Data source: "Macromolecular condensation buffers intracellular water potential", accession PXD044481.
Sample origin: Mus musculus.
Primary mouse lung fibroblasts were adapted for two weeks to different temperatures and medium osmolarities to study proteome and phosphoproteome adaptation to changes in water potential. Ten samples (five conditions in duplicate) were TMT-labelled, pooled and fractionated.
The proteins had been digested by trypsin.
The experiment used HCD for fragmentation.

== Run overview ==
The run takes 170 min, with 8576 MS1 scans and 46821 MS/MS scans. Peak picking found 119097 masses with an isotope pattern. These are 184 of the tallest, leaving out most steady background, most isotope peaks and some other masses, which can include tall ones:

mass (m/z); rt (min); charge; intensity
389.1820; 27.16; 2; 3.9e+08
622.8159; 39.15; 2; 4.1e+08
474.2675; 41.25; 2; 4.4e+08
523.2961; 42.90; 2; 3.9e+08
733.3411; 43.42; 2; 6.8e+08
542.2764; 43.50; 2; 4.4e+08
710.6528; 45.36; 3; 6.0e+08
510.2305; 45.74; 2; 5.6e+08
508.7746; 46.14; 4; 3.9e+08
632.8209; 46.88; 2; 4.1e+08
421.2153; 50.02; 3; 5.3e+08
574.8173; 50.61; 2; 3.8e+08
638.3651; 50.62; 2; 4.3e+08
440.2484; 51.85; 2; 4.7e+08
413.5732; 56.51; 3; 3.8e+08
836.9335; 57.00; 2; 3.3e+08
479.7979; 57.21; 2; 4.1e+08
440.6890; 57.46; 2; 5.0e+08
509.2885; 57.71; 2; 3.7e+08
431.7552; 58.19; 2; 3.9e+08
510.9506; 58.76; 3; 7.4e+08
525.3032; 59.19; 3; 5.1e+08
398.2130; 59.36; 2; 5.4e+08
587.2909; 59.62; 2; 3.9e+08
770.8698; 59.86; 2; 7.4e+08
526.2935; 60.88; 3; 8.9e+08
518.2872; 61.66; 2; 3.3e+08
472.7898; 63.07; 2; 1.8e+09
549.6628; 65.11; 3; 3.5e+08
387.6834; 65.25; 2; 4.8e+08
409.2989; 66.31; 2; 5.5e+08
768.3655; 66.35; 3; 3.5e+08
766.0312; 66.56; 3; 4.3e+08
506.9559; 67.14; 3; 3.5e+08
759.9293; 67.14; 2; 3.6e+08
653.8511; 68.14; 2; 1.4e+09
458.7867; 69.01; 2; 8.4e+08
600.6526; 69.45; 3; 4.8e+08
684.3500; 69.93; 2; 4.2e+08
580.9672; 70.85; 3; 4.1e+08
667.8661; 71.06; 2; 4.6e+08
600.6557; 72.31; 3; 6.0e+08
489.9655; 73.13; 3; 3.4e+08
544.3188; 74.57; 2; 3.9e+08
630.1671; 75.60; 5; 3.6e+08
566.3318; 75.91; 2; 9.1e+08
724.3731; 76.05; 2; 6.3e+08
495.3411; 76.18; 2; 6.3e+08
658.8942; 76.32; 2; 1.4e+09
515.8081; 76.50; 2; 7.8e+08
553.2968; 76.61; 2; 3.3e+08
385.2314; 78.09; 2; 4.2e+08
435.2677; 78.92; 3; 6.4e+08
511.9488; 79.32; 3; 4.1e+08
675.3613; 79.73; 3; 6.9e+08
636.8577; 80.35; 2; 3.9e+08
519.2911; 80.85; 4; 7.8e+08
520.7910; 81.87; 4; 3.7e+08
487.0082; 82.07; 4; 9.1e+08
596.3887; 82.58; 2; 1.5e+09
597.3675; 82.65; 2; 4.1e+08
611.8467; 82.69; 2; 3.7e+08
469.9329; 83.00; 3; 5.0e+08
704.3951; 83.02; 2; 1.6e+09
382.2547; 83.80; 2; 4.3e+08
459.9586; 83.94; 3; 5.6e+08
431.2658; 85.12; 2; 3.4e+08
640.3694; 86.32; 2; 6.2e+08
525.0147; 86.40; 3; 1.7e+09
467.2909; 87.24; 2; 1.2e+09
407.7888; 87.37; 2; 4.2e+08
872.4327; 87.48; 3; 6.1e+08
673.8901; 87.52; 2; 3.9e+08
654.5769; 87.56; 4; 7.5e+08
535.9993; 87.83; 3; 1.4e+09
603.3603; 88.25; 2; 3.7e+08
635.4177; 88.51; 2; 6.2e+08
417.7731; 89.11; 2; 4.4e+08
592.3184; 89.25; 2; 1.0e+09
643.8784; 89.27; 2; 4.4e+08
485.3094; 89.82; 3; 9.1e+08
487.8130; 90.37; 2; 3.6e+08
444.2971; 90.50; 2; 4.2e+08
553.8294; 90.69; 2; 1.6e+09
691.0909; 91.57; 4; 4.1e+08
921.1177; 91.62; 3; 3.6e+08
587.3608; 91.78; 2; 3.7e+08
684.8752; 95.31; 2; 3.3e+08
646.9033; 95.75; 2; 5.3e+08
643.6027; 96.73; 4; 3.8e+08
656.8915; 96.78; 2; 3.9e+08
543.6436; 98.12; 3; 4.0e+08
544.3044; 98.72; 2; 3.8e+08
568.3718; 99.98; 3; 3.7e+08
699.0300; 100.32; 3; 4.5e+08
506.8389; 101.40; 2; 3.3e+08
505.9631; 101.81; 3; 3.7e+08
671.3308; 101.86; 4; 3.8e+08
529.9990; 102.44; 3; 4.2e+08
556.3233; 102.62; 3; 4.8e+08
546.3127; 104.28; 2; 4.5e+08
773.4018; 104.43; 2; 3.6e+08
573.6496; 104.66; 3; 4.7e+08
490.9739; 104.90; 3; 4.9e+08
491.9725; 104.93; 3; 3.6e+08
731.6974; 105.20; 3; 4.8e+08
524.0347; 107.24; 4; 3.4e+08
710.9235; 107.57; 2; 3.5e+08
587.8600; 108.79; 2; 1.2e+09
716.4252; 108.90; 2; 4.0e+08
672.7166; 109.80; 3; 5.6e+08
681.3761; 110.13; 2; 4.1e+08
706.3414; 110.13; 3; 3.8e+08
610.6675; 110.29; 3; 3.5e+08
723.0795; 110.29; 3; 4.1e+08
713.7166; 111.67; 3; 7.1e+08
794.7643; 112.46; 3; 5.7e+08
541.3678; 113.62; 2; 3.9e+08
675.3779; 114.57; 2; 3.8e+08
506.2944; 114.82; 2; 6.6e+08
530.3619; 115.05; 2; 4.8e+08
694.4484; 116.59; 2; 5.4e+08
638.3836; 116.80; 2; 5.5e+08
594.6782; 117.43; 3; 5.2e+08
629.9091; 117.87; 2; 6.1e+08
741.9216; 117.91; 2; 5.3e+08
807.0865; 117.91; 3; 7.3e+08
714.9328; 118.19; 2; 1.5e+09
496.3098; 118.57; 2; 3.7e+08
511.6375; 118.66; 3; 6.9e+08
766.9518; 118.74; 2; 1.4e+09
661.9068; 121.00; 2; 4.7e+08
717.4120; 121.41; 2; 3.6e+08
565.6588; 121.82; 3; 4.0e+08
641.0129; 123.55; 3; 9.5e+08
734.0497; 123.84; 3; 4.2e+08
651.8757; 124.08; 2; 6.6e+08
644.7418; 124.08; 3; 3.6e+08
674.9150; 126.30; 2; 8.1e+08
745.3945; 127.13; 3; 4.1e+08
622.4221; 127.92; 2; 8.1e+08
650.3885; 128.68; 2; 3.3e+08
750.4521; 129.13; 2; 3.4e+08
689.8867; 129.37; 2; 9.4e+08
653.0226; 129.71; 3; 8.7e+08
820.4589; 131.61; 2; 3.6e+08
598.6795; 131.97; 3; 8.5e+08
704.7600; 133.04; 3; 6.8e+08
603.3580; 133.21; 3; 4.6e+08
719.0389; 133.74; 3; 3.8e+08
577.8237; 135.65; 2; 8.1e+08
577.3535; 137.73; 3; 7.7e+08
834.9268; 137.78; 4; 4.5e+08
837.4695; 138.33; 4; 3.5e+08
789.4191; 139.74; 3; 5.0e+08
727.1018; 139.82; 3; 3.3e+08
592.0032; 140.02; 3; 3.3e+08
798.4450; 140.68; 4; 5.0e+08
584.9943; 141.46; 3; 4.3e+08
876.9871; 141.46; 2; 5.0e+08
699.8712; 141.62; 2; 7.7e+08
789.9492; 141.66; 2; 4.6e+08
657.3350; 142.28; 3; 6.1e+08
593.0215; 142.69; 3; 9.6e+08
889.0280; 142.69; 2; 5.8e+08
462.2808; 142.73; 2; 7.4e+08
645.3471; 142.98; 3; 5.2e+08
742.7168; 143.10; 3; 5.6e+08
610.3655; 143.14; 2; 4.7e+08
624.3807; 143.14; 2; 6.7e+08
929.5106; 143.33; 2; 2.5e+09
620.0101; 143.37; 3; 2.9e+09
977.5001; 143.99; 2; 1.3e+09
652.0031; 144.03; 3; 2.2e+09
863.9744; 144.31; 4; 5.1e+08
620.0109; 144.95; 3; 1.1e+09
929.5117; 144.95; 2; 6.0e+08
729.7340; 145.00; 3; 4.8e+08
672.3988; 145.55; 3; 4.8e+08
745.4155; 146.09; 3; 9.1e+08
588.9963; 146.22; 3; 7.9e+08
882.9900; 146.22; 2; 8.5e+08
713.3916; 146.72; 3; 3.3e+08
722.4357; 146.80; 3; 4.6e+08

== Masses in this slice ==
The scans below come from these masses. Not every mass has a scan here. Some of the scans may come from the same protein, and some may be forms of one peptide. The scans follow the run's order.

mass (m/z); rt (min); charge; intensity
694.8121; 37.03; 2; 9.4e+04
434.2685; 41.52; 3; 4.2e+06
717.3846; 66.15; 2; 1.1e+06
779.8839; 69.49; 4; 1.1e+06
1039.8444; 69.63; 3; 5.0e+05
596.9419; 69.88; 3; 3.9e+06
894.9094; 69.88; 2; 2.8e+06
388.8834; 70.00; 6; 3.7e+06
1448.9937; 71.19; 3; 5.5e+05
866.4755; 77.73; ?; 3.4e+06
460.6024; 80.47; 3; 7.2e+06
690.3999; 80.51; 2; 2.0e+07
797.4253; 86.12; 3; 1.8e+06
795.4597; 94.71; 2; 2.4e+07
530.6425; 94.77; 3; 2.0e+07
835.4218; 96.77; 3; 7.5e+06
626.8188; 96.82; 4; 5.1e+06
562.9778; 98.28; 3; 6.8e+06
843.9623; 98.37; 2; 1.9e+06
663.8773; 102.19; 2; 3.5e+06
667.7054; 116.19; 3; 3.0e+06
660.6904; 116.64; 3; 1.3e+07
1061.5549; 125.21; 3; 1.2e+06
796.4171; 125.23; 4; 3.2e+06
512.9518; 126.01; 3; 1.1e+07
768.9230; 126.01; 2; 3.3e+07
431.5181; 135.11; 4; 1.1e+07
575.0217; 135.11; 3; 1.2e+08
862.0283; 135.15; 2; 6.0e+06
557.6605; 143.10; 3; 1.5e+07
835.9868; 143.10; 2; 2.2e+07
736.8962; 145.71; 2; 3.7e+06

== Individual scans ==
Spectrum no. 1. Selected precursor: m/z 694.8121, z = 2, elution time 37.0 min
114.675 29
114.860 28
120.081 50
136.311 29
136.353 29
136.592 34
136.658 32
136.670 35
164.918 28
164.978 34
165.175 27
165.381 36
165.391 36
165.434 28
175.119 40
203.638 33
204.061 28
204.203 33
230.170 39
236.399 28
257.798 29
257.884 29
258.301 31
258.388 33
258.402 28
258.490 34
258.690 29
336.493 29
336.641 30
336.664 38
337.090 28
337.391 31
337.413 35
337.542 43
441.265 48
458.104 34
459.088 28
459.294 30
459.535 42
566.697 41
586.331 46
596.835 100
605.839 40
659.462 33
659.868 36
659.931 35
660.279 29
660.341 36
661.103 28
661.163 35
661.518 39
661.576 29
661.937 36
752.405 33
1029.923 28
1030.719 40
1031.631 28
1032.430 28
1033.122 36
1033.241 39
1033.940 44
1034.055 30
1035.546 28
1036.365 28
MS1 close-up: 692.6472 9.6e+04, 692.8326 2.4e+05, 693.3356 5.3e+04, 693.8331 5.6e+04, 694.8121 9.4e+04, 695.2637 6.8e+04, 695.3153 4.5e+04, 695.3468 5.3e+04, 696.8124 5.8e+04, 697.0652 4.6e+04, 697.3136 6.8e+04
Call: no confident match

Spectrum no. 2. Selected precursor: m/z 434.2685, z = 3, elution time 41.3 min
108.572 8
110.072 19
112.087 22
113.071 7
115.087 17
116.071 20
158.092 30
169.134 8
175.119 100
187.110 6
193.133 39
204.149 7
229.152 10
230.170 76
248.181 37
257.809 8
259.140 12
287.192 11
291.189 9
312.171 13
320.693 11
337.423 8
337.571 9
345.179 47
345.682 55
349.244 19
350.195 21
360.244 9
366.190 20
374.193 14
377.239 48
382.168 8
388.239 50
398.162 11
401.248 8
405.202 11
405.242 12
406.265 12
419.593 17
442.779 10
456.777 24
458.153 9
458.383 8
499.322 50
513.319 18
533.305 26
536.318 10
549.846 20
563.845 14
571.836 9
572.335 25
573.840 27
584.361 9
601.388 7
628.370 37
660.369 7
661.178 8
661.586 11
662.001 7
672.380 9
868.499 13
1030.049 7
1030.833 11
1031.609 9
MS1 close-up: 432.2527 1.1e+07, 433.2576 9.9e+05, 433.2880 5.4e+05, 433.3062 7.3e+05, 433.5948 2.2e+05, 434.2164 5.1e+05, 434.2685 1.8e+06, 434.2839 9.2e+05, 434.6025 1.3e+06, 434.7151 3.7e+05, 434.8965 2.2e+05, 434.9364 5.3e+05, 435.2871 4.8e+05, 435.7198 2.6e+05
Call: unknown

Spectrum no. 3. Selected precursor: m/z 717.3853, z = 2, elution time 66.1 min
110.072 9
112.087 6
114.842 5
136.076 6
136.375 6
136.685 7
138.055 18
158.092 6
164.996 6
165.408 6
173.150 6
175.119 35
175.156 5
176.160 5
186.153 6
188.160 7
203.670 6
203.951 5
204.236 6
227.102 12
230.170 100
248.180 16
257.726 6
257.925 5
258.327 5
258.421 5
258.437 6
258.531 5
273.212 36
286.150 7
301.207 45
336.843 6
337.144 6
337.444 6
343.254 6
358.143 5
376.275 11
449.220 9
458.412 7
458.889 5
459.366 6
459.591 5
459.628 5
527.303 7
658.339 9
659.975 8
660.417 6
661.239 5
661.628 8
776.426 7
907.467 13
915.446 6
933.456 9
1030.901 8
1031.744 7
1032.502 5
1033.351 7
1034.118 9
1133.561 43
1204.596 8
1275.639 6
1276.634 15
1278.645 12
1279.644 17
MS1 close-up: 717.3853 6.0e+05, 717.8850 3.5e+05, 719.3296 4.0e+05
Call: [TMT6plex]-APEMSTSVVQR (99%)
Peak labels: R-NH3 immonium 112.087, y1-NH3+ 158.092, y1+ 175.119, intact tag 230.170, a1+ 273.212, y2-NH3+ 286.150, b1+ 301.207, internal-PEM 358.143, b3+ 527.303, b4+ 658.339, y7+ 776.426, y8+ 907.467, b7-H2O+ 915.446, b7+ 933.456, y10+ 1133.561

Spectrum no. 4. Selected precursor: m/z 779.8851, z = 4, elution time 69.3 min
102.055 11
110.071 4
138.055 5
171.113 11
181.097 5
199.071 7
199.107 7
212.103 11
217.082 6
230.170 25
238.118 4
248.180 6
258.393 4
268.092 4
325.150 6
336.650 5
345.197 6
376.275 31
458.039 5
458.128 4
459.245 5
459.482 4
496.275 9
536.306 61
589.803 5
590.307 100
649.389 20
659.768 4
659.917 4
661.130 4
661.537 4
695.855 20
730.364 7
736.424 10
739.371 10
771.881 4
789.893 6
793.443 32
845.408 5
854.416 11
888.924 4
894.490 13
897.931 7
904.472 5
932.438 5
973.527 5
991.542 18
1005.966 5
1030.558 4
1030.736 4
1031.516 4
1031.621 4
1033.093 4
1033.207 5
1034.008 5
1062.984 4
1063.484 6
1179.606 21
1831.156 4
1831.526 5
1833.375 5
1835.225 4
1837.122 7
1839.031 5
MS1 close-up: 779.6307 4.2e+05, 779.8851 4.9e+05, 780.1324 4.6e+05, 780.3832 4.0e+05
Call: [TMT6plex]-DK[TMT6plex]TC[Carbamidomethyl]TDPNSTESSENPTGSLC[Carbamidomethyl]K[TMT6plex] picked at isotope +1 (98%)
Peak labels: E immonium 102.055, internal-PT-CO 171.113, internal-PT-H2O 181.097, internal-TD-H2O 199.071, internal-PT 199.107, internal-PN 212.103, internal-TD 217.082, intact tag 230.170, b1+ 345.197, y1+ 376.275, y7++ 496.275, y2+ 536.306, b6++ 590.307, y3+ 649.389, b8++ 695.855, b9-H2O++ 730.364, y4+ 736.424, b9++ 739.371, b10++ 789.893, y5+ 793.443, b11-H2O++ 845.408, b11++ 854.416, b12-H2O++ 888.924, y6+ 894.490, b12++ 897.931, b13-H2O++ 932.438, y7-H2O+ 973.527, y7+ 991.542, b14++ 1005.966, b15++ 1062.984, b15++ isotope 1063.484, b6+ 1179.606

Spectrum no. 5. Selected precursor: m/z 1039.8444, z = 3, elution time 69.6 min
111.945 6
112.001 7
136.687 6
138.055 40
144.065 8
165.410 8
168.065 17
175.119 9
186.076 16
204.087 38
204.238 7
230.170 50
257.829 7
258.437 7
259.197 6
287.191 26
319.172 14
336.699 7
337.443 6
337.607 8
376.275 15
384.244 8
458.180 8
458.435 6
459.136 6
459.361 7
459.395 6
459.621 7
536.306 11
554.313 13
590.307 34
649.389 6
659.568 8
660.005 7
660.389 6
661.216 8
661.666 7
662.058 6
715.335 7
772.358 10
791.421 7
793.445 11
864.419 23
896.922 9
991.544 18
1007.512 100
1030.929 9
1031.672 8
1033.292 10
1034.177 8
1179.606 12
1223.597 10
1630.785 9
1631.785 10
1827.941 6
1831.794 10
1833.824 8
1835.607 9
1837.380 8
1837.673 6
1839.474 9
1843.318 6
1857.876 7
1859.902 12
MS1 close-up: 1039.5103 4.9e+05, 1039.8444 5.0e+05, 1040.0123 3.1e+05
Call: [TMT6plex]-DK[TMT6plex]TC[Carbamidomethyl]TDPNSTESSENPTGSLC[Carbamidomethyl]K[TMT6plex] picked at isotope +2 (90%)
Peak labels: intact tag 230.170, y1+ 376.275, y2+ 536.306, b6++ 590.307, y3+ 649.389, y5+ 793.445, y7+ 991.544, b6+ 1179.606

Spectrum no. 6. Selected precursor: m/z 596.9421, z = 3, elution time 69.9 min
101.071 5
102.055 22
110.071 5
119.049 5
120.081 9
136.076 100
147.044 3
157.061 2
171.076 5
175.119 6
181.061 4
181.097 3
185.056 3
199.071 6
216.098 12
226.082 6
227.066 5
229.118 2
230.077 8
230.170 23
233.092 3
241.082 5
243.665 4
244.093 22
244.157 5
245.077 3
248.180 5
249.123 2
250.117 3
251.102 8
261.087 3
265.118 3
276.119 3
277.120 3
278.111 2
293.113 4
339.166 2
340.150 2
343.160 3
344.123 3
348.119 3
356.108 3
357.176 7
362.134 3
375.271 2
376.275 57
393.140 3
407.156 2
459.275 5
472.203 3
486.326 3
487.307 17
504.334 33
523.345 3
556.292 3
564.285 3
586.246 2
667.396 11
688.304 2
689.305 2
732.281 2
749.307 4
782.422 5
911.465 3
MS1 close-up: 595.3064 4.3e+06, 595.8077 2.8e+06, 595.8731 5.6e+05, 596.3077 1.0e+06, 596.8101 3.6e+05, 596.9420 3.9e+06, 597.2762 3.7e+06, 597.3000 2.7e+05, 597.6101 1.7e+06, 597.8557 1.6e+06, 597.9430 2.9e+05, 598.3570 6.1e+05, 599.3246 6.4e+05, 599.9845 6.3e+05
Call: NEIDNYEEDYQK[TMT6plex] (99%)
Peak labels: Q immonium 101.071, E immonium 102.055, Y immonium 136.076, a2+ 216.098, b2-H2O+ 226.082, b2-NH3+ 227.066, internal-ID 229.118, internal-DN 230.077, intact tag 230.170, b2+ 244.093, y2-NH3++ 244.157, internal-ED 245.077, internal-NY-CO 250.117, internal-YE-CO 265.118, internal-NY 278.111, internal-YE 293.113, b3-H2O+ 339.166, b3-NH3+ 340.150, internal-IDN 343.160, b3+ 357.176, y1+ 376.275, internal-DNY 393.140, internal-NYE 407.156, b4+ 472.203, y2-H2O+ 486.326, y2-NH3+ 487.307, y2+ 504.334, b5+ 586.246, y3+ 667.396, b6-NH3+ 732.281, b6+ 749.307, y4+ 782.422, y5+ 911.465

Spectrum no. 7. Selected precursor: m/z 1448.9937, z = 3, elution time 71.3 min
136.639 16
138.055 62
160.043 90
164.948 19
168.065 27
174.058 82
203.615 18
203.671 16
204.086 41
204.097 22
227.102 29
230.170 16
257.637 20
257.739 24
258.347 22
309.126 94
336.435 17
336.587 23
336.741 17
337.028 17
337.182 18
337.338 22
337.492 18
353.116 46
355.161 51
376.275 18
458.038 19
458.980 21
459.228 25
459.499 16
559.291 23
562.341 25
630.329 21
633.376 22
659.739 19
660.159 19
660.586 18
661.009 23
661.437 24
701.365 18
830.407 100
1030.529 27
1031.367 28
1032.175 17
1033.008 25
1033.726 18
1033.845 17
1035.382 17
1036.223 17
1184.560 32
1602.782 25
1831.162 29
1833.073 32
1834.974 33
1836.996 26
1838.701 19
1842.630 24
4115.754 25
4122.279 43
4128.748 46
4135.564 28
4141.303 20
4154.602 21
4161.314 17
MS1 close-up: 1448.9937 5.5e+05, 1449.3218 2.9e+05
Call: no confident match

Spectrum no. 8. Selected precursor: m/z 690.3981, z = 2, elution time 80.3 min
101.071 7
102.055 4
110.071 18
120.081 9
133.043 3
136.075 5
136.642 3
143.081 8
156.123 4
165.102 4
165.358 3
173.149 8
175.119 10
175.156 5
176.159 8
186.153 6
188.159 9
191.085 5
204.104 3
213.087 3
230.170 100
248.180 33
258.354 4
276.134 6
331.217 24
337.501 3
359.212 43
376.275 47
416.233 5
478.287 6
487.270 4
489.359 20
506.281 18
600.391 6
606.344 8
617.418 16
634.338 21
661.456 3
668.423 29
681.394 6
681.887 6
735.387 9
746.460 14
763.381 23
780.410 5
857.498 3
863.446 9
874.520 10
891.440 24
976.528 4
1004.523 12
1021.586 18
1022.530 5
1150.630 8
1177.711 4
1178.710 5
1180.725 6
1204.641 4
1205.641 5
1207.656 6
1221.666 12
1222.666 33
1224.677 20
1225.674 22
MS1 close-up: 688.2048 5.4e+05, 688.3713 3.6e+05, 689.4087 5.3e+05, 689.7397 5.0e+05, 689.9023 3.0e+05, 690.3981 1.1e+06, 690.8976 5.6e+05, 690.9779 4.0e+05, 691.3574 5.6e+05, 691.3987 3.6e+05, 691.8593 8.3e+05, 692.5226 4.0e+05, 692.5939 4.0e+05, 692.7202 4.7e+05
Call: [TMT6plex]-EFQEQLK[TMT6plex] (99%)
Peak labels: Q immonium 101.071, E immonium 102.055, F immonium 120.081, intact tag 230.170, internal-FQ 276.134, a1+ 331.217, b1+ 359.212, y1+ 376.275, a2+ 478.287, y2+ 489.359, b2+ 506.281, y3-NH3+ 600.391, a3+ 606.344, y3+ 617.418, b3+ 634.338, precursor-H2O++ 681.394, precursor-NH3++ 681.887, a4+ 735.387, y4+ 746.460, b4+ 763.381, y5-NH3+ 857.498, a5+ 863.446, y5+ 874.520, b5+ 891.440, a6+ 976.528, b6+ 1004.523, y6+ 1021.586

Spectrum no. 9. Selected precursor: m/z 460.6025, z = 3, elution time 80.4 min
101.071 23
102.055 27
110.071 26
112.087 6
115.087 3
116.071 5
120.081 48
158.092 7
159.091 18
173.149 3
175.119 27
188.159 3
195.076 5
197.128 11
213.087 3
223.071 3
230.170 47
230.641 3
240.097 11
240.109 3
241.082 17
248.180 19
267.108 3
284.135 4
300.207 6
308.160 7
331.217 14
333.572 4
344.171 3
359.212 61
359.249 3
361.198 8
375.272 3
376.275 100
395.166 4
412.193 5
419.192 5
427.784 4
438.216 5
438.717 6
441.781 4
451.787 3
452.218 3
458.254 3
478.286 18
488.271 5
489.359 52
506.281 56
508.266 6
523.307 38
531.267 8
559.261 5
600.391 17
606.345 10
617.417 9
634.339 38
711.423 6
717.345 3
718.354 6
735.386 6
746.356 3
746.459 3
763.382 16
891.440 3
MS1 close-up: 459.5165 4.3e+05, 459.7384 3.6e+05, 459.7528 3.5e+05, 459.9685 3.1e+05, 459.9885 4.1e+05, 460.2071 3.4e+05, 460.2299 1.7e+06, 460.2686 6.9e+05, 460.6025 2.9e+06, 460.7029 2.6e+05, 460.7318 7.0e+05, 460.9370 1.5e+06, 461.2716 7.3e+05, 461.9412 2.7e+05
Same neutral mass as scan 8, at another charge and at about the same time. The peaks in common include scan 8's b2+, b3+, b4+, b5+, y1+, y2+, y3+ and y4+.
Call: [TMT6plex]-EFQEQLK[TMT6plex] (99%)
Peak labels: Q immonium 101.071, E immonium 102.055, F immonium 120.081, intact tag 230.170, a1+ 331.217, b1+ 359.212, y1-NH3+ 359.249, y1+ 376.275, a2+ 478.286, b2-H2O+ 488.271, y2+ 489.359, b2+ 506.281, y3-NH3+ 600.391, a3+ 606.345, y3+ 617.417, b3+ 634.339, a4+ 735.386, b4-NH3+ 746.356, y4+ 746.459, b4+ 763.382, b5+ 891.440

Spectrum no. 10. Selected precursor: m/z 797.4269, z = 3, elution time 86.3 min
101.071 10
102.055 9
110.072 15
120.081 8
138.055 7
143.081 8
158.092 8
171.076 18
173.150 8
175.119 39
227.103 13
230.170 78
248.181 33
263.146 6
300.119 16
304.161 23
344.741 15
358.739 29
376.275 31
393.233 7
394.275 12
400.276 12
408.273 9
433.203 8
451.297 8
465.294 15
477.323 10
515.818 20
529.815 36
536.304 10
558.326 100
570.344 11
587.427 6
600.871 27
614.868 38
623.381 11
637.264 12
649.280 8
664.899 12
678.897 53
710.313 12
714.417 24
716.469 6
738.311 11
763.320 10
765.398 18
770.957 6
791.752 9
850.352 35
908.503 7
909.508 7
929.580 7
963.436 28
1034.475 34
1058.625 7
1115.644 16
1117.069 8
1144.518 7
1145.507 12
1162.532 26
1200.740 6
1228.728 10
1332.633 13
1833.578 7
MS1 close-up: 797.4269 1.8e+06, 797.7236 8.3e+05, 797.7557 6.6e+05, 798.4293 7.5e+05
Call: [TMT6plex]-K[TMT6plex]EVNEGIQALSNSEEER (99%)
Peak labels: Q immonium 101.071, E immonium 102.055, y1-NH3+ 158.092, y1+ 175.119, intact tag 230.170, y2+ 304.161, b2++ 358.739, b3++ 408.273, y3+ 433.203, b4++ 465.294, b5++ 529.815, b6++ 558.326, b1+ 587.427, b7++ 614.868, y5+ 649.280, b8++ 678.897, b9++ 714.417, b2+ 716.469, y6+ 763.320, b10++ 770.957, precursor-NH3+++ 791.752, y7+ 850.352, b4+ 929.580, y8+ 963.436, y9+ 1034.475, b5+ 1058.625, b6+ 1115.644, y10-H2O+ 1144.518, y10-NH3+ 1145.507, y10+ 1162.532, a7+ 1200.740, b7+ 1228.728, y12+ 1332.633

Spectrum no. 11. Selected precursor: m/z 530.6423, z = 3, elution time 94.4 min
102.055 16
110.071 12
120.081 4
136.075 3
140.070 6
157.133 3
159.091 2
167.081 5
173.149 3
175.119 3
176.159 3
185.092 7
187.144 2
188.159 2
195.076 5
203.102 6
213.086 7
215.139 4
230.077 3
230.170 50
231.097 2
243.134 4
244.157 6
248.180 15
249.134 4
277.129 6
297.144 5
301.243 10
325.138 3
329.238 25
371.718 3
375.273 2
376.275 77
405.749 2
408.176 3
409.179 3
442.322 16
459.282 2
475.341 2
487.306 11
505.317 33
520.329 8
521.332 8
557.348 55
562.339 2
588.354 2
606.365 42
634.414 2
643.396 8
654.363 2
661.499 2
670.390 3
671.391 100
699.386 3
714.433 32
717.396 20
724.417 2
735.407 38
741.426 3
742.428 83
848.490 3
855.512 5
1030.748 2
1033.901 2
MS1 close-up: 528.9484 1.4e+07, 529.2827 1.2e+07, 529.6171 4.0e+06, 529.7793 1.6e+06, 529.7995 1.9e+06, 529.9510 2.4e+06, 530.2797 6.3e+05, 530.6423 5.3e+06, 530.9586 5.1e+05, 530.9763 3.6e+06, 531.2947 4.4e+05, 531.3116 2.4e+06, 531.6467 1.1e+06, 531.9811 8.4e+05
Call: [TMT6plex]-VLDNAIETEK[TMT6plex] (99%)
Peak labels: E immonium 102.055, internal-ET-CO 203.102, internal-ET-H2O 213.086, internal-IE-CO 215.139, internal-DN 230.077, intact tag 230.170, internal-ET 231.097, internal-IE 243.134, y2-H2O++ 244.157, a1+ 301.243, b1+ 329.238, y1+ 376.275, b2+ 442.322, y2-H2O+ 487.306, y2+ 505.317, b3+ 557.348, y3-H2O+ 588.354, y3+ 606.365, a4+ 643.396, b4-NH3+ 654.363, b4+ 671.391, a5+ 714.433, y4-H2O+ 717.396, b5-H2O+ 724.417, y4+ 735.407, b5+ 742.428, y5+ 848.490, b6+ 855.512

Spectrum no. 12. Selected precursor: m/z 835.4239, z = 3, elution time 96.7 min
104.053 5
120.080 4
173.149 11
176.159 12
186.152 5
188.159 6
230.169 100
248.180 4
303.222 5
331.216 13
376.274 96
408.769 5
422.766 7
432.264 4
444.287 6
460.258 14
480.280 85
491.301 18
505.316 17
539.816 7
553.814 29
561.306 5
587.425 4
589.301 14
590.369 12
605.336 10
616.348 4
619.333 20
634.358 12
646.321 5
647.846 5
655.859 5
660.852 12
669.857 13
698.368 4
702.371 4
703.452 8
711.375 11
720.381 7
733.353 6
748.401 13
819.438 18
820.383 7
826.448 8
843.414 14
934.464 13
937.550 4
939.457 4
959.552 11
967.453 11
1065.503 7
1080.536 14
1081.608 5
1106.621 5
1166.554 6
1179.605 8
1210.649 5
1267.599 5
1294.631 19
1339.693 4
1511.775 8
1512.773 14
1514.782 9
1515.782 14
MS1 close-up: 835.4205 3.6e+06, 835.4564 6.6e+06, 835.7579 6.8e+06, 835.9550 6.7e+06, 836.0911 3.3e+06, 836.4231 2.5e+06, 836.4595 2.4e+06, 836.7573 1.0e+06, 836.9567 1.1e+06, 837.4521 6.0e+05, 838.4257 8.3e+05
Call: [TMT6plex]-K[TMT6plex]QEDFMTTMDANEEK[TMT6plex] (99%)
Peak labels: M immonium 104.053, F immonium 120.080, intact tag 230.169, y1+ 376.274, b3++ 422.766, b4++ 480.280, y2+ 505.316, b5++ 553.814, b1+ 587.425, y3-H2O+ 616.348, b6++ 619.333, y3+ 634.358, b7-H2O++ 660.852, b7++ 669.857, b8-H2O++ 711.375, b8++ 720.381, y4+ 748.401, y5+ 819.438, b10++ 843.414, y6+ 934.464, b4+ 959.552, y7+ 1065.503, b5+ 1106.621, y8+ 1166.554, y9+ 1267.599

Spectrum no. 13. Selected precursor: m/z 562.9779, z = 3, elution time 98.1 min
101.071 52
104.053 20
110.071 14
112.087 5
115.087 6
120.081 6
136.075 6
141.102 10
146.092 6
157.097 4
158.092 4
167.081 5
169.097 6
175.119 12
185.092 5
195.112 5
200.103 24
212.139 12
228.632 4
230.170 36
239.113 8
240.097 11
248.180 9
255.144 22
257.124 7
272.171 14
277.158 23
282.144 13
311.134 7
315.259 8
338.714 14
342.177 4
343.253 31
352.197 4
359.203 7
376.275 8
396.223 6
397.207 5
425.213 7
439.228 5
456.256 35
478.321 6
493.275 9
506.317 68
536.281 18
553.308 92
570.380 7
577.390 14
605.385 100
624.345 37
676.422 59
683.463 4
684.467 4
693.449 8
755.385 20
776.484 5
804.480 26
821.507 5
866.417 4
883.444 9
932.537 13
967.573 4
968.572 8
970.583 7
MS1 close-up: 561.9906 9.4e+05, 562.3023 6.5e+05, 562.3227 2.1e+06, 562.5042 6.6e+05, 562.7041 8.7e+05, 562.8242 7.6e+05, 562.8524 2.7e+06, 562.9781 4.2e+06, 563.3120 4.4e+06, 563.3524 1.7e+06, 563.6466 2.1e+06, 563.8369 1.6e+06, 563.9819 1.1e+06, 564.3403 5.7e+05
Call: [TMT6plex]-LYVAQQMAPPSPR (99%)
Peak labels: Q immonium 101.071, M immonium 104.053, R-NH3 immonium 112.087, Y immonium 136.075, internal-AP-CO 141.102, internal-PS-CO 157.097, y1-NH3+ 158.092, internal-PS-H2O 167.081, internal-AP 169.097, y1+ 175.119, internal-PS 185.092, internal-PP 195.112, internal-AQ 200.103, y4++ 228.632, intact tag 230.170, y2-NH3+ 255.144, internal-QQ 257.124, y2+ 272.171, y5++ 277.158, internal-PPS 282.144, a1+ 315.259, y3-NH3+ 342.177, b1+ 343.253, y3+ 359.203, y4-NH3+ 439.228, y4+ 456.256, a2+ 478.321, b2+ 506.317, y5-NH3+ 536.281, y5+ 553.308, a3+ 577.390, b3+ 605.385, y6+ 624.345, b4+ 676.422, y7+ 755.385, a5+ 776.484, b5+ 804.480, y8-NH3+ 866.417, y8+ 883.444, b6+ 932.537

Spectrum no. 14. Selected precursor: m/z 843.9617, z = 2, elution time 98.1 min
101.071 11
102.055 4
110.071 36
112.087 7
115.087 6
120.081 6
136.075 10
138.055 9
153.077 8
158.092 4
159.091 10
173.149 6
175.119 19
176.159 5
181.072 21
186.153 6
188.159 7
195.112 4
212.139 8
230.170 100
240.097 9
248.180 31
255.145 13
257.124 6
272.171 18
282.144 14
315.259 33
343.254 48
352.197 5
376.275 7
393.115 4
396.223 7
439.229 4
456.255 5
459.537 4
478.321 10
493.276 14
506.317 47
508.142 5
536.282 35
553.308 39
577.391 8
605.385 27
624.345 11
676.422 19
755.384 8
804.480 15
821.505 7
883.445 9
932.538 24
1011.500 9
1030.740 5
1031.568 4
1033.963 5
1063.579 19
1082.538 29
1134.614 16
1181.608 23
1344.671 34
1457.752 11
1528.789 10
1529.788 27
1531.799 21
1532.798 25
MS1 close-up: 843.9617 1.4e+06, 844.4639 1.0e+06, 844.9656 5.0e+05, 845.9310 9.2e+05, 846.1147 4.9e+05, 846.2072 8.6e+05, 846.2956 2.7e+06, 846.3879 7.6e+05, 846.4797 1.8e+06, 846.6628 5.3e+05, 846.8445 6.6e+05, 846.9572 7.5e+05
Same neutral mass as scan 13, in a different charge state and at about the same time. Shared peaks include that scan's b6+, y1+, y2+, y4+, y5+, y6+, y7+ and y8+.
Call: [TMT6plex]-LYVAQQMAPPSPR (99%)
Peak labels: Q immonium 101.071, R-NH3 immonium 112.087, Y immonium 136.075, y1-NH3+ 158.092, y1+ 175.119, internal-PP 195.112, intact tag 230.170, y2-NH3+ 255.145, internal-QQ 257.124, y2+ 272.171, internal-PPS 282.144, a1+ 315.259, b1+ 343.254, y4-NH3+ 439.229, y4+ 456.255, a2+ 478.321, b2+ 506.317, y5-NH3+ 536.282, y5+ 553.308, a3+ 577.391, b3+ 605.385, y6+ 624.345, b4+ 676.422, y7+ 755.384, b5+ 804.480, y8+ 883.445, b6+ 932.538, y9+ 1011.500, b7+ 1063.579, y10+ 1082.538, b8+ 1134.614, y11+ 1181.608, y12+ 1344.671

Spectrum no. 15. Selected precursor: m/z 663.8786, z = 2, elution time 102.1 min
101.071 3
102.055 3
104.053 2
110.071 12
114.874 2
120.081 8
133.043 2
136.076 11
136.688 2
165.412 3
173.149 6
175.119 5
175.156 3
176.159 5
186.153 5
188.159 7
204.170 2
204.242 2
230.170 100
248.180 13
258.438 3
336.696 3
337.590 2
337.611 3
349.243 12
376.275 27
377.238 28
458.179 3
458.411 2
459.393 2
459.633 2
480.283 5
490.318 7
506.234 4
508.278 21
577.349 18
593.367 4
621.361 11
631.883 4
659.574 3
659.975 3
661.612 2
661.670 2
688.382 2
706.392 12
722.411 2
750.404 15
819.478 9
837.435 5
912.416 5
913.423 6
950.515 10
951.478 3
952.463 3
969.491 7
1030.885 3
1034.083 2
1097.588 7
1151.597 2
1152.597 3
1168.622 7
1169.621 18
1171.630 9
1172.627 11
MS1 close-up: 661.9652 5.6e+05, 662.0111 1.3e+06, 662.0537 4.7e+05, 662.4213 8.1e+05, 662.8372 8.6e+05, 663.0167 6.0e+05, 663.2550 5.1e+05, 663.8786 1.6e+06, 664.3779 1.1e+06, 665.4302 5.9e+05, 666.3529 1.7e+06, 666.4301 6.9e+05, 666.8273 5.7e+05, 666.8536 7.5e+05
Call: [TMT6plex]-FMLESNK[TMT6plex] (99%)
Peak labels: E immonium 102.055, M immonium 104.053, F immonium 120.081, intact tag 230.170, a1+ 349.243, y1+ 376.275, b1+ 377.238, a2+ 480.283, y2+ 490.318, b2+ 508.278, y3+ 577.349, a3+ 593.367, b3+ 621.361, y4-H2O+ 688.382, y4+ 706.392, a4+ 722.411, b4+ 750.404, y5+ 819.478, b5+ 837.435, y6+ 950.515, b6+ 951.478

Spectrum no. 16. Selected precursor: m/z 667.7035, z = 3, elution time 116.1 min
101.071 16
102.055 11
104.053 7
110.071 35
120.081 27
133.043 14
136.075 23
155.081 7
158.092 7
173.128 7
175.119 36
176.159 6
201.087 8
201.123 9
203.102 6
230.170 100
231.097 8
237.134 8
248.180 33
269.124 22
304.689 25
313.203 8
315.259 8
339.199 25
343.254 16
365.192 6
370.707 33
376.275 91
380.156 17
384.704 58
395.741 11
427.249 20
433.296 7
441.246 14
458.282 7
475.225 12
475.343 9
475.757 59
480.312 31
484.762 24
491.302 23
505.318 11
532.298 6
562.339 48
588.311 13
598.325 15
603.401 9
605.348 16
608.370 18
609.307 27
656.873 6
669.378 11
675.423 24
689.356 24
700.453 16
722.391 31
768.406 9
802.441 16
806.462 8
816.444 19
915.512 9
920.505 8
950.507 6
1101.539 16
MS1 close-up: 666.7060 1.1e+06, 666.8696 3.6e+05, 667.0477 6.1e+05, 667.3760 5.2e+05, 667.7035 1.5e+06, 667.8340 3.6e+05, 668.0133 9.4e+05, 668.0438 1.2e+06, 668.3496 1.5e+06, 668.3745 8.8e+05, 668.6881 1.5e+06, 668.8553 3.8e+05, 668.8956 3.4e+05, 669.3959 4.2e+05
Call: [TMT6plex]-IHQC[Carbamidomethyl]ISINMLADK[TMT6plex] (99%)
Peak labels: Q immonium 101.071, M immonium 104.053, H immonium 110.071, C(cam) immonium 133.043, internal-IS-CO 173.128, internal-IS 201.123, intact tag 230.170, b3++ 304.689, a1+ 315.259, b1+ 343.254, y1+ 376.275, b4++ 384.704, b5++ 441.246, b6-H2O++ 475.757, b2+ 480.312, b6++ 484.762, y2+ 491.302, b7-H2O++ 532.298, y3+ 562.339, b8++ 598.325, b3+ 608.370, y4+ 675.423, b4+ 768.406, y5+ 806.462, y6+ 920.505, b6-H2O+ 950.507

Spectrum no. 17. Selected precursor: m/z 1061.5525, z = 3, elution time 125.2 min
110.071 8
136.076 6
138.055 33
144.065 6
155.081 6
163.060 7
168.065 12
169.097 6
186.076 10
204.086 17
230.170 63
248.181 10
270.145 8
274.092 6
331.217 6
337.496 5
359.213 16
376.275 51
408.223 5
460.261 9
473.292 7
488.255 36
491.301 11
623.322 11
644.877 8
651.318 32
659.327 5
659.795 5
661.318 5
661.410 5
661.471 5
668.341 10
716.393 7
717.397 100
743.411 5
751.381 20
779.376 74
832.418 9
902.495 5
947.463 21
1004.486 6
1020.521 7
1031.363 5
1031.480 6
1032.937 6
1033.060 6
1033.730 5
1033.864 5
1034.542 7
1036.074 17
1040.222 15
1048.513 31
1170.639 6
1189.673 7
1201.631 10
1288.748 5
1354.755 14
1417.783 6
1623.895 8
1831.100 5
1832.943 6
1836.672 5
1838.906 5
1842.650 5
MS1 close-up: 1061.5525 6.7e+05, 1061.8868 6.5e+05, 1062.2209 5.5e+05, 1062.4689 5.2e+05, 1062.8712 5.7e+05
Call: [TMT6plex]-EEYQPATPGLGM[Oxidation]FVEVK[TMT6plex]DPEDK[TMT6plex] (98%)
Peak labels: Y immonium 136.076, internal-PG 155.081, internal-PA 169.097, intact tag 230.170, internal-PAT 270.145, a1+ 331.217, b1+ 359.213, y1+ 376.275, a2+ 460.261, y2-H2O+ 473.292, b2+ 488.255, y2+ 491.301, a3+ 623.322, y7++ 644.877, b3+ 651.318, y4+ 717.397, a4+ 751.381, b4+ 779.376, y5+ 832.418, b6+ 947.463, a7+ 1020.521, b7-NH3+ 1031.480, precursor-CH4SO+++ 1040.222, b7+ 1048.513, y6+ 1189.673, y7+ 1288.748, y8+ 1417.783

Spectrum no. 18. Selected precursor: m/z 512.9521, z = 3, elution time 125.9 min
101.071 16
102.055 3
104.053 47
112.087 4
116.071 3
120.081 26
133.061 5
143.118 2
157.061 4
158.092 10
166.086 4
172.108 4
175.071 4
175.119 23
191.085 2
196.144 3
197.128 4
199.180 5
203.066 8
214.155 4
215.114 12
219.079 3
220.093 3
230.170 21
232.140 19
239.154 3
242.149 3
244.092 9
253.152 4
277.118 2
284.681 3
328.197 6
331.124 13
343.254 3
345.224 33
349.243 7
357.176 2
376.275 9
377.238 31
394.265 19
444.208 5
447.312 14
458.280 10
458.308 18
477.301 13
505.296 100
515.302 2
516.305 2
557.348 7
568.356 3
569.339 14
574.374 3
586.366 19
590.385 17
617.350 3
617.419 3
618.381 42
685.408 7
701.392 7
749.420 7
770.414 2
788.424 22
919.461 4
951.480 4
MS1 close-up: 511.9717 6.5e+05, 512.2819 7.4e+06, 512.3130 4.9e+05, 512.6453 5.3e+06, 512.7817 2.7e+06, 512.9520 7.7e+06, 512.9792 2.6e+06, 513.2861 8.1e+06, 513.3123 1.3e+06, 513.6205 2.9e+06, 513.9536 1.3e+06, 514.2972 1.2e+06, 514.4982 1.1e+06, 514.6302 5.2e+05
Call: [TMT6plex]-FQIMSDQIIGR (99%)
Peak labels: Q immonium 101.071, M immonium 104.053, R-NH3 immonium 112.087, F immonium 120.081, y1-NH3+ 158.092, internal-SD-CO 175.071, y1+ 175.119, internal-MS-CO 191.085, internal-SD 203.066, internal-QI-CO 214.155, y2-NH3+ 215.114, internal-MS 219.079, intact tag 230.170, y2+ 232.140, internal-QI 242.149, internal-DQ 244.092, y3-NH3+ 328.197, internal-SDQ 331.124, y3+ 345.224, a1+ 349.243, internal-DQI 357.176, b1+ 377.238, internal-SDQI 444.208, y4+ 458.308, a2+ 477.301, b2+ 505.296, y5-NH3+ 569.339, y5+ 586.366, a3+ 590.385, b3+ 618.381, y6+ 701.392, b4+ 749.420, y7-H2O+ 770.414, y7+ 788.424, y8+ 919.461, b6+ 951.480

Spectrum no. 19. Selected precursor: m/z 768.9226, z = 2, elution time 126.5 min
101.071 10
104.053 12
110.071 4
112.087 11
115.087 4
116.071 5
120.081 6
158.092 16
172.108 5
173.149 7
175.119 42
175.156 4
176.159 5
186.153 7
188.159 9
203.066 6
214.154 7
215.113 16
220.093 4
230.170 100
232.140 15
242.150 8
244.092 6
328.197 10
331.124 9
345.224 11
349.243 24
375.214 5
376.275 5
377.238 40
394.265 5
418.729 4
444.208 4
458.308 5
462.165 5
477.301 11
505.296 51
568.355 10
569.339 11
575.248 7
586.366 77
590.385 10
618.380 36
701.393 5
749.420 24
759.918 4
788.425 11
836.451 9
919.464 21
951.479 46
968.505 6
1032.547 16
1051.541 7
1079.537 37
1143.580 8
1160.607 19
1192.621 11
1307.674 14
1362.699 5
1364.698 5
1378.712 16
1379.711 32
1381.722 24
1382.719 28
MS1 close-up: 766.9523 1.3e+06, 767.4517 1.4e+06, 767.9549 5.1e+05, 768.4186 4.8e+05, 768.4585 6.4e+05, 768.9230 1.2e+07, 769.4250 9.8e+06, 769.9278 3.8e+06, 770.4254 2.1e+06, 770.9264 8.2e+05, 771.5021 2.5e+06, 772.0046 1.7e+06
The same neutral mass as scan 18, in a different charge state. Shared peaks include that scan's y1+, y2+, y3+, y4+, y5+, y6+, y7+ and y8+.
Call: [TMT6plex]-FQIMSDQIIGR (99%)
Peak labels: Q immonium 101.071, M immonium 104.053, R-NH3 immonium 112.087, F immonium 120.081, y1-NH3+ 158.092, y1+ 175.119, internal-SD 203.066, internal-QI-CO 214.154, y2-NH3+ 215.113, intact tag 230.170, y2+ 232.140, internal-QI 242.150, internal-DQ 244.092, y3-NH3+ 328.197, internal-SDQ 331.124, y3+ 345.224, a1+ 349.243, b1+ 377.238, internal-SDQI 444.208, y4+ 458.308, internal-MSDQ 462.165, a2+ 477.301, b2+ 505.296, y5-NH3+ 569.339, y5+ 586.366, a3+ 590.385, b3+ 618.380, y6+ 701.393, b4+ 749.420, precursor-H2O++ 759.918, y7+ 788.425, b5+ 836.451, y8+ 919.464, b6+ 951.479, y9+ 1032.547, a7+ 1051.541, b7+ 1079.537, y10-NH3+ 1143.580, y10+ 1160.607, b8+ 1192.621

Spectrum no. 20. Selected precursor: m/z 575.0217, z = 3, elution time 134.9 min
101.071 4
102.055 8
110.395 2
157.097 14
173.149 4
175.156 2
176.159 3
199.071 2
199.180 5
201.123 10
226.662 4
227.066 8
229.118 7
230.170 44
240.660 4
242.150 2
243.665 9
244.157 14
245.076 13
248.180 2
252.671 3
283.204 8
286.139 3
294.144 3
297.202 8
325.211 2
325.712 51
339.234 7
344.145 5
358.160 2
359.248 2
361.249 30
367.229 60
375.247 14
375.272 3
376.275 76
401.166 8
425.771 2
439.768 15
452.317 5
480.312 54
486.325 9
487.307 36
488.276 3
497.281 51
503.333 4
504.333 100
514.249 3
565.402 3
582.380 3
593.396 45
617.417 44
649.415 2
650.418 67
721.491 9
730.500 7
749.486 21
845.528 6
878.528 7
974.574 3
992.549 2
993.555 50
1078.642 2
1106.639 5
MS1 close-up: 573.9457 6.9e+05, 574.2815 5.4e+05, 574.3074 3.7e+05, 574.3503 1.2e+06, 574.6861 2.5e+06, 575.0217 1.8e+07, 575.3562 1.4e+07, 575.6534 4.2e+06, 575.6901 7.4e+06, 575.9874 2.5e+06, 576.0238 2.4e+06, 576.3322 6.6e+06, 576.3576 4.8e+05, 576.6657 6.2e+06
Call: [TMT6plex]-HLLGVEDLLQK[TMT6plex] (99%)
Peak labels: Q immonium 101.071, E immonium 102.055, internal-GV 157.097, internal-VE-CO 201.123, internal-ED-H2O 227.066, internal-VE 229.118, intact tag 230.170, b2++ 240.660, internal-LQ 242.150, y2-NH3++ 244.157, internal-ED 245.076, y2++ 252.671, internal-GVE 286.139, b3++ 297.202, b4++ 325.712, a1+ 339.234, internal-VED 344.145, internal-EDL 358.160, y1-NH3+ 359.248, b1+ 367.229, b5++ 375.247, y1+ 376.275, internal-GVED 401.166, b6++ 439.768, a2+ 452.317, b2+ 480.312, y2-H2O+ 486.325, y2-NH3+ 487.307, b7-H2O++ 488.276, b7++ 497.281, y2+ 504.333, a3+ 565.402, b3+ 593.396, y3+ 617.417, b4+ 650.418, a5+ 721.491, y4+ 730.500, b5+ 749.486, y5+ 845.528, b6+ 878.528, y6+ 974.574, b7+ 993.555, a8+ 1078.642, b8+ 1106.639

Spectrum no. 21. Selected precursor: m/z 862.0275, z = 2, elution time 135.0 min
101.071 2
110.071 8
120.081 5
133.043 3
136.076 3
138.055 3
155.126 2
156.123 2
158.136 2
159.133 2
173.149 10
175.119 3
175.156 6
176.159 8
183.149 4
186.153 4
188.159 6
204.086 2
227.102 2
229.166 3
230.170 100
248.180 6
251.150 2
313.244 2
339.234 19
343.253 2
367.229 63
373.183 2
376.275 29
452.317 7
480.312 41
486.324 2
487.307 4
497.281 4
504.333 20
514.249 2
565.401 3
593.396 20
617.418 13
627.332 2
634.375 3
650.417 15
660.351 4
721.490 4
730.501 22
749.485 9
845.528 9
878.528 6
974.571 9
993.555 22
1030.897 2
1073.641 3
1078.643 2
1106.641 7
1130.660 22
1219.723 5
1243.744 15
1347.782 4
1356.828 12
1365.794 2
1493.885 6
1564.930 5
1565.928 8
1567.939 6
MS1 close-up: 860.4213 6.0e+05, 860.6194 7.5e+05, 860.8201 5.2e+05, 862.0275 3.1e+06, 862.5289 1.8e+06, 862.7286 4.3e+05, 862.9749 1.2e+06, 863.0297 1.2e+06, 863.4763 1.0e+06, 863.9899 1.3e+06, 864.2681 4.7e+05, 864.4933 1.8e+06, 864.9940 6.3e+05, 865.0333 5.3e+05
Same neutral mass as scan 20, in a different charge state and at about the same time. Shared peaks include that scan's b7++, b8+, y1+, y2+, y3+, y4+, y5+ and y6+.
Call: [TMT6plex]-HLLGVEDLLQK[TMT6plex] (99%)
Peak labels: Q immonium 101.071, H immonium 110.071, intact tag 230.170, a1+ 339.234, b1+ 367.229, y1+ 376.275, a2+ 452.317, b2+ 480.312, y2-H2O+ 486.324, y2-NH3+ 487.307, b7++ 497.281, y2+ 504.333, a3+ 565.401, b3+ 593.396, y3+ 617.418, b4+ 650.417, a5+ 721.490, y4+ 730.501, b5+ 749.485, y5+ 845.528, b6+ 878.528, y6+ 974.571, b7+ 993.555, y7+ 1073.641, a8+ 1078.643, b8+ 1106.641, y8+ 1130.660, b9+ 1219.723, y9+ 1243.744, b10+ 1347.782, y10+ 1356.828

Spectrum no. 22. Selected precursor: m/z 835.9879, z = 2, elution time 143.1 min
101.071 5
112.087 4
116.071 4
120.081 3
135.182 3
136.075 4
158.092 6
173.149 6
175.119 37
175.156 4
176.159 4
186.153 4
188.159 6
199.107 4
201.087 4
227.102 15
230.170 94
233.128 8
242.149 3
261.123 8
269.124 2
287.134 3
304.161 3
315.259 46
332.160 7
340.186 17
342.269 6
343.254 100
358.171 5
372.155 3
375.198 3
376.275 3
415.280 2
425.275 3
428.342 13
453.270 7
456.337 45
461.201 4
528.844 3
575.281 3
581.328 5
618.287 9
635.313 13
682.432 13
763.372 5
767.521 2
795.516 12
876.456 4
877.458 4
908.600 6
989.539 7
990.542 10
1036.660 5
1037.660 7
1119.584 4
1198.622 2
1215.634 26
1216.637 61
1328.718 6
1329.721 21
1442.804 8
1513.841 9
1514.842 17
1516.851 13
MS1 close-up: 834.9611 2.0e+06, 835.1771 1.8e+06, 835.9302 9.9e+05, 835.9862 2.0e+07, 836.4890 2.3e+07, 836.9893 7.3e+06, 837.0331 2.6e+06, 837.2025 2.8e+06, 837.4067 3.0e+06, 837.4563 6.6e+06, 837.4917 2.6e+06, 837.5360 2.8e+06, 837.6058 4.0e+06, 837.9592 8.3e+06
Call: [TMT6plex]-LLPELLQPYAER (99%)
Peak labels: Q immonium 101.071, R-NH3 immonium 112.087, Y immonium 136.075, y1-NH3+ 158.092, y1+ 175.119, internal-PE-CO 199.107, internal-AE 201.087, internal-PE 227.102, intact tag 230.170, internal-PY-CO 233.128, internal-LQ 242.149, internal-PY 261.123, y2-NH3+ 287.134, y2+ 304.161, a1+ 315.259, internal-PYA 332.160, internal-LPE 340.186, b1+ 343.254, y3-NH3+ 358.171, y3+ 375.198, a2+ 428.342, internal-LPEL 453.270, b2+ 456.337, internal-PYAE 461.201, internal-PELLQ 581.328, y5-NH3+ 618.287, y5+ 635.313, b4+ 682.432, y6+ 763.372, a5+ 767.521, b5+ 795.516, y7+ 876.456, y7+ isotope 877.458, b6+ 908.600, y8+ 989.539, b7+ 1036.660, y10+ 1215.634, y11+ 1328.718

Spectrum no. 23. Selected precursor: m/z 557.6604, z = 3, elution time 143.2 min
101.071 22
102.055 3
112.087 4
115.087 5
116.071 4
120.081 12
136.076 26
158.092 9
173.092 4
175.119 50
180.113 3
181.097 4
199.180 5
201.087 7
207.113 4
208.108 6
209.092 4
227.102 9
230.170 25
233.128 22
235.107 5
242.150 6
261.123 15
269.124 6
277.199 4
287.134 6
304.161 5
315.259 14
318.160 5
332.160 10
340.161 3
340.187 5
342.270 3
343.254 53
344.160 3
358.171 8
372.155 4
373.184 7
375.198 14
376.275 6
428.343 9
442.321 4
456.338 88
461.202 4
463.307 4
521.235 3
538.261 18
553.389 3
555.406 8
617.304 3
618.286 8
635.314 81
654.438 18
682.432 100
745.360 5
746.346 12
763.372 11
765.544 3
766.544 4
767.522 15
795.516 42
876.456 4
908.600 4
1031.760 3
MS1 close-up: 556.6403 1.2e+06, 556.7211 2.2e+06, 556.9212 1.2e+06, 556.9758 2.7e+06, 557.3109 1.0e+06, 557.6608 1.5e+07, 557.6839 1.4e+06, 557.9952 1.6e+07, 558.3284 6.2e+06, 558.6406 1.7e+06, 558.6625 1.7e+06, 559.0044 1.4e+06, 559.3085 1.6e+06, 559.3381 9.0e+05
Same neutral mass as scan 22, in a different charge state and at about the same time. Recurring here: scan 22's b5+, b6+, y1+, y2+, y3+, y5+, y6+ and y7+.
Call: [TMT6plex]-LLPELLQPYAER (99%)
Peak labels: Q immonium 101.071, E immonium 102.055, R-NH3 immonium 112.087, Y immonium 136.076, y1-NH3+ 158.092, internal-AE-CO 173.092, y1+ 175.119, internal-AE 201.087, internal-YA-CO 207.113, internal-PE-H2O 209.092, internal-PE 227.102, intact tag 230.170, internal-YA 235.107, internal-LQ 242.150, y4-NH3++ 261.123, y2-NH3+ 287.134, y2+ 304.161, a1+ 315.259, y5++ 318.160, internal-PYA 332.160, internal-LPE 340.187, b1+ 343.254, y3-NH3+ 358.171, y6-H2O++ 373.184, y3+ 375.198, a2+ 428.343, b2+ 456.338, internal-PYAE 461.202, y4-NH3+ 521.235, y4+ 538.261, b3+ 553.389, y5-H2O+ 617.304, y5-NH3+ 618.286, y5+ 635.314, a4+ 654.438, b4+ 682.432, y6-H2O+ 745.360, y6-NH3+ 746.346, y6+ 763.372, a5+ 767.522, b5+ 795.516, y7+ 876.456, b6+ 908.600

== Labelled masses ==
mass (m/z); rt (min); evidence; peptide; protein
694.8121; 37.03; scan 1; not assigned; -
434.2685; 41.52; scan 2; not assigned; -
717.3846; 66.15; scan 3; [TMT6plex]-APEMSTSVVQR; Fnbp4
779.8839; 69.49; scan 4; [TMT6plex]-DK[TMT6plex]TC[Carbamidomethyl]TDPNSTESSENPTGSLC[Carbamidomethyl]K[TMT6plex] picked at isotope +1; Fnbp4
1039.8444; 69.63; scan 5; [TMT6plex]-DK[TMT6plex]TC[Carbamidomethyl]TDPNSTESSENPTGSLC[Carbamidomethyl]K[TMT6plex] picked at isotope +2; Fnbp4
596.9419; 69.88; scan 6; NEIDNYEEDYQK[TMT6plex]; Sptbn1
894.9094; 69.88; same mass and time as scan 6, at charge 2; NEIDNYEEDYQK[TMT6plex]; Sptbn1
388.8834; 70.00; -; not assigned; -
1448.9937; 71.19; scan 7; not assigned; -
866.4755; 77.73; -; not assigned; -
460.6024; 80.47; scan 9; [TMT6plex]-EFQEQLK[TMT6plex]; Nup155
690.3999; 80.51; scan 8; [TMT6plex]-EFQEQLK[TMT6plex]; Nup155
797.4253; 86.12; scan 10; [TMT6plex]-K[TMT6plex]EVNEGIQALSNSEEER; Fnbp4
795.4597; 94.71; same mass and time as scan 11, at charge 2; [TMT6plex]-VLDNAIETEK[TMT6plex]; Sptbn1
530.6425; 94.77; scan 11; [TMT6plex]-VLDNAIETEK[TMT6plex]; Sptbn1
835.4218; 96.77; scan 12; [TMT6plex]-K[TMT6plex]QEDFMTTMDANEEK[TMT6plex]; Sptbn1
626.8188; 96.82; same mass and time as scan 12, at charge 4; [TMT6plex]-K[TMT6plex]QEDFMTTMDANEEK[TMT6plex]; Sptbn1
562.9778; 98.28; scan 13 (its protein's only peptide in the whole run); [TMT6plex]-LYVAQQMAPPSPR; Rbms2 (rests on one peptide)
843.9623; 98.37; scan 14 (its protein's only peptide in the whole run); [TMT6plex]-LYVAQQMAPPSPR; Rbms2 (rests on one peptide)
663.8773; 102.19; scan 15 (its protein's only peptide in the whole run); [TMT6plex]-FMLESNK[TMT6plex]; Lix1l (rests on one peptide)
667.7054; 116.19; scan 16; [TMT6plex]-IHQC[Carbamidomethyl]ISINMLADK[TMT6plex]; Eif3e
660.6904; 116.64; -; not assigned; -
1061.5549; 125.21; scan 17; [TMT6plex]-EEYQPATPGLGM[Oxidation]FVEVK[TMT6plex]DPEDK[TMT6plex]; Tmed9
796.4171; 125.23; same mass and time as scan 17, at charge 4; [TMT6plex]-EEYQPATPGLGM[Oxidation]FVEVK[TMT6plex]DPEDK[TMT6plex]; Tmed9
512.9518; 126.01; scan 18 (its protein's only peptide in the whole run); [TMT6plex]-FQIMSDQIIGR; Hsbp1 (rests on one peptide)
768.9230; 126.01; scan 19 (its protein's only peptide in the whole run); [TMT6plex]-FQIMSDQIIGR; Hsbp1 (rests on one peptide)
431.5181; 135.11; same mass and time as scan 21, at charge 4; [TMT6plex]-HLLGVEDLLQK[TMT6plex]; Sptbn1
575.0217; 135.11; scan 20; [TMT6plex]-HLLGVEDLLQK[TMT6plex]; Sptbn1
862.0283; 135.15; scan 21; [TMT6plex]-HLLGVEDLLQK[TMT6plex]; Sptbn1
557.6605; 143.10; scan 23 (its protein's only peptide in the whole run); [TMT6plex]-LLPELLQPYAER; Coasy (rests on one peptide)
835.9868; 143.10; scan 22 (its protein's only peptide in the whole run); [TMT6plex]-LLPELLQPYAER; Coasy (rests on one peptide)
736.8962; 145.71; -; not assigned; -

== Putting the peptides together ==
- Scans 3, 4, 5 and 10: 3 peptides of Formin-binding protein 4 (Fnbp4, Q6ZQ03). These scans cover residues 306-322, 660-681 and 802-812 of its 1031 residues.
- Scans 6, 11, 12, 20 and 21: 4 peptides of Spectrin beta chain, non-erythrocytic 1 (Sptbn1, Q62261). These scans cover residues 293-302, 559-569, 1109-1120 and 1210-1224 of its 2363 residues.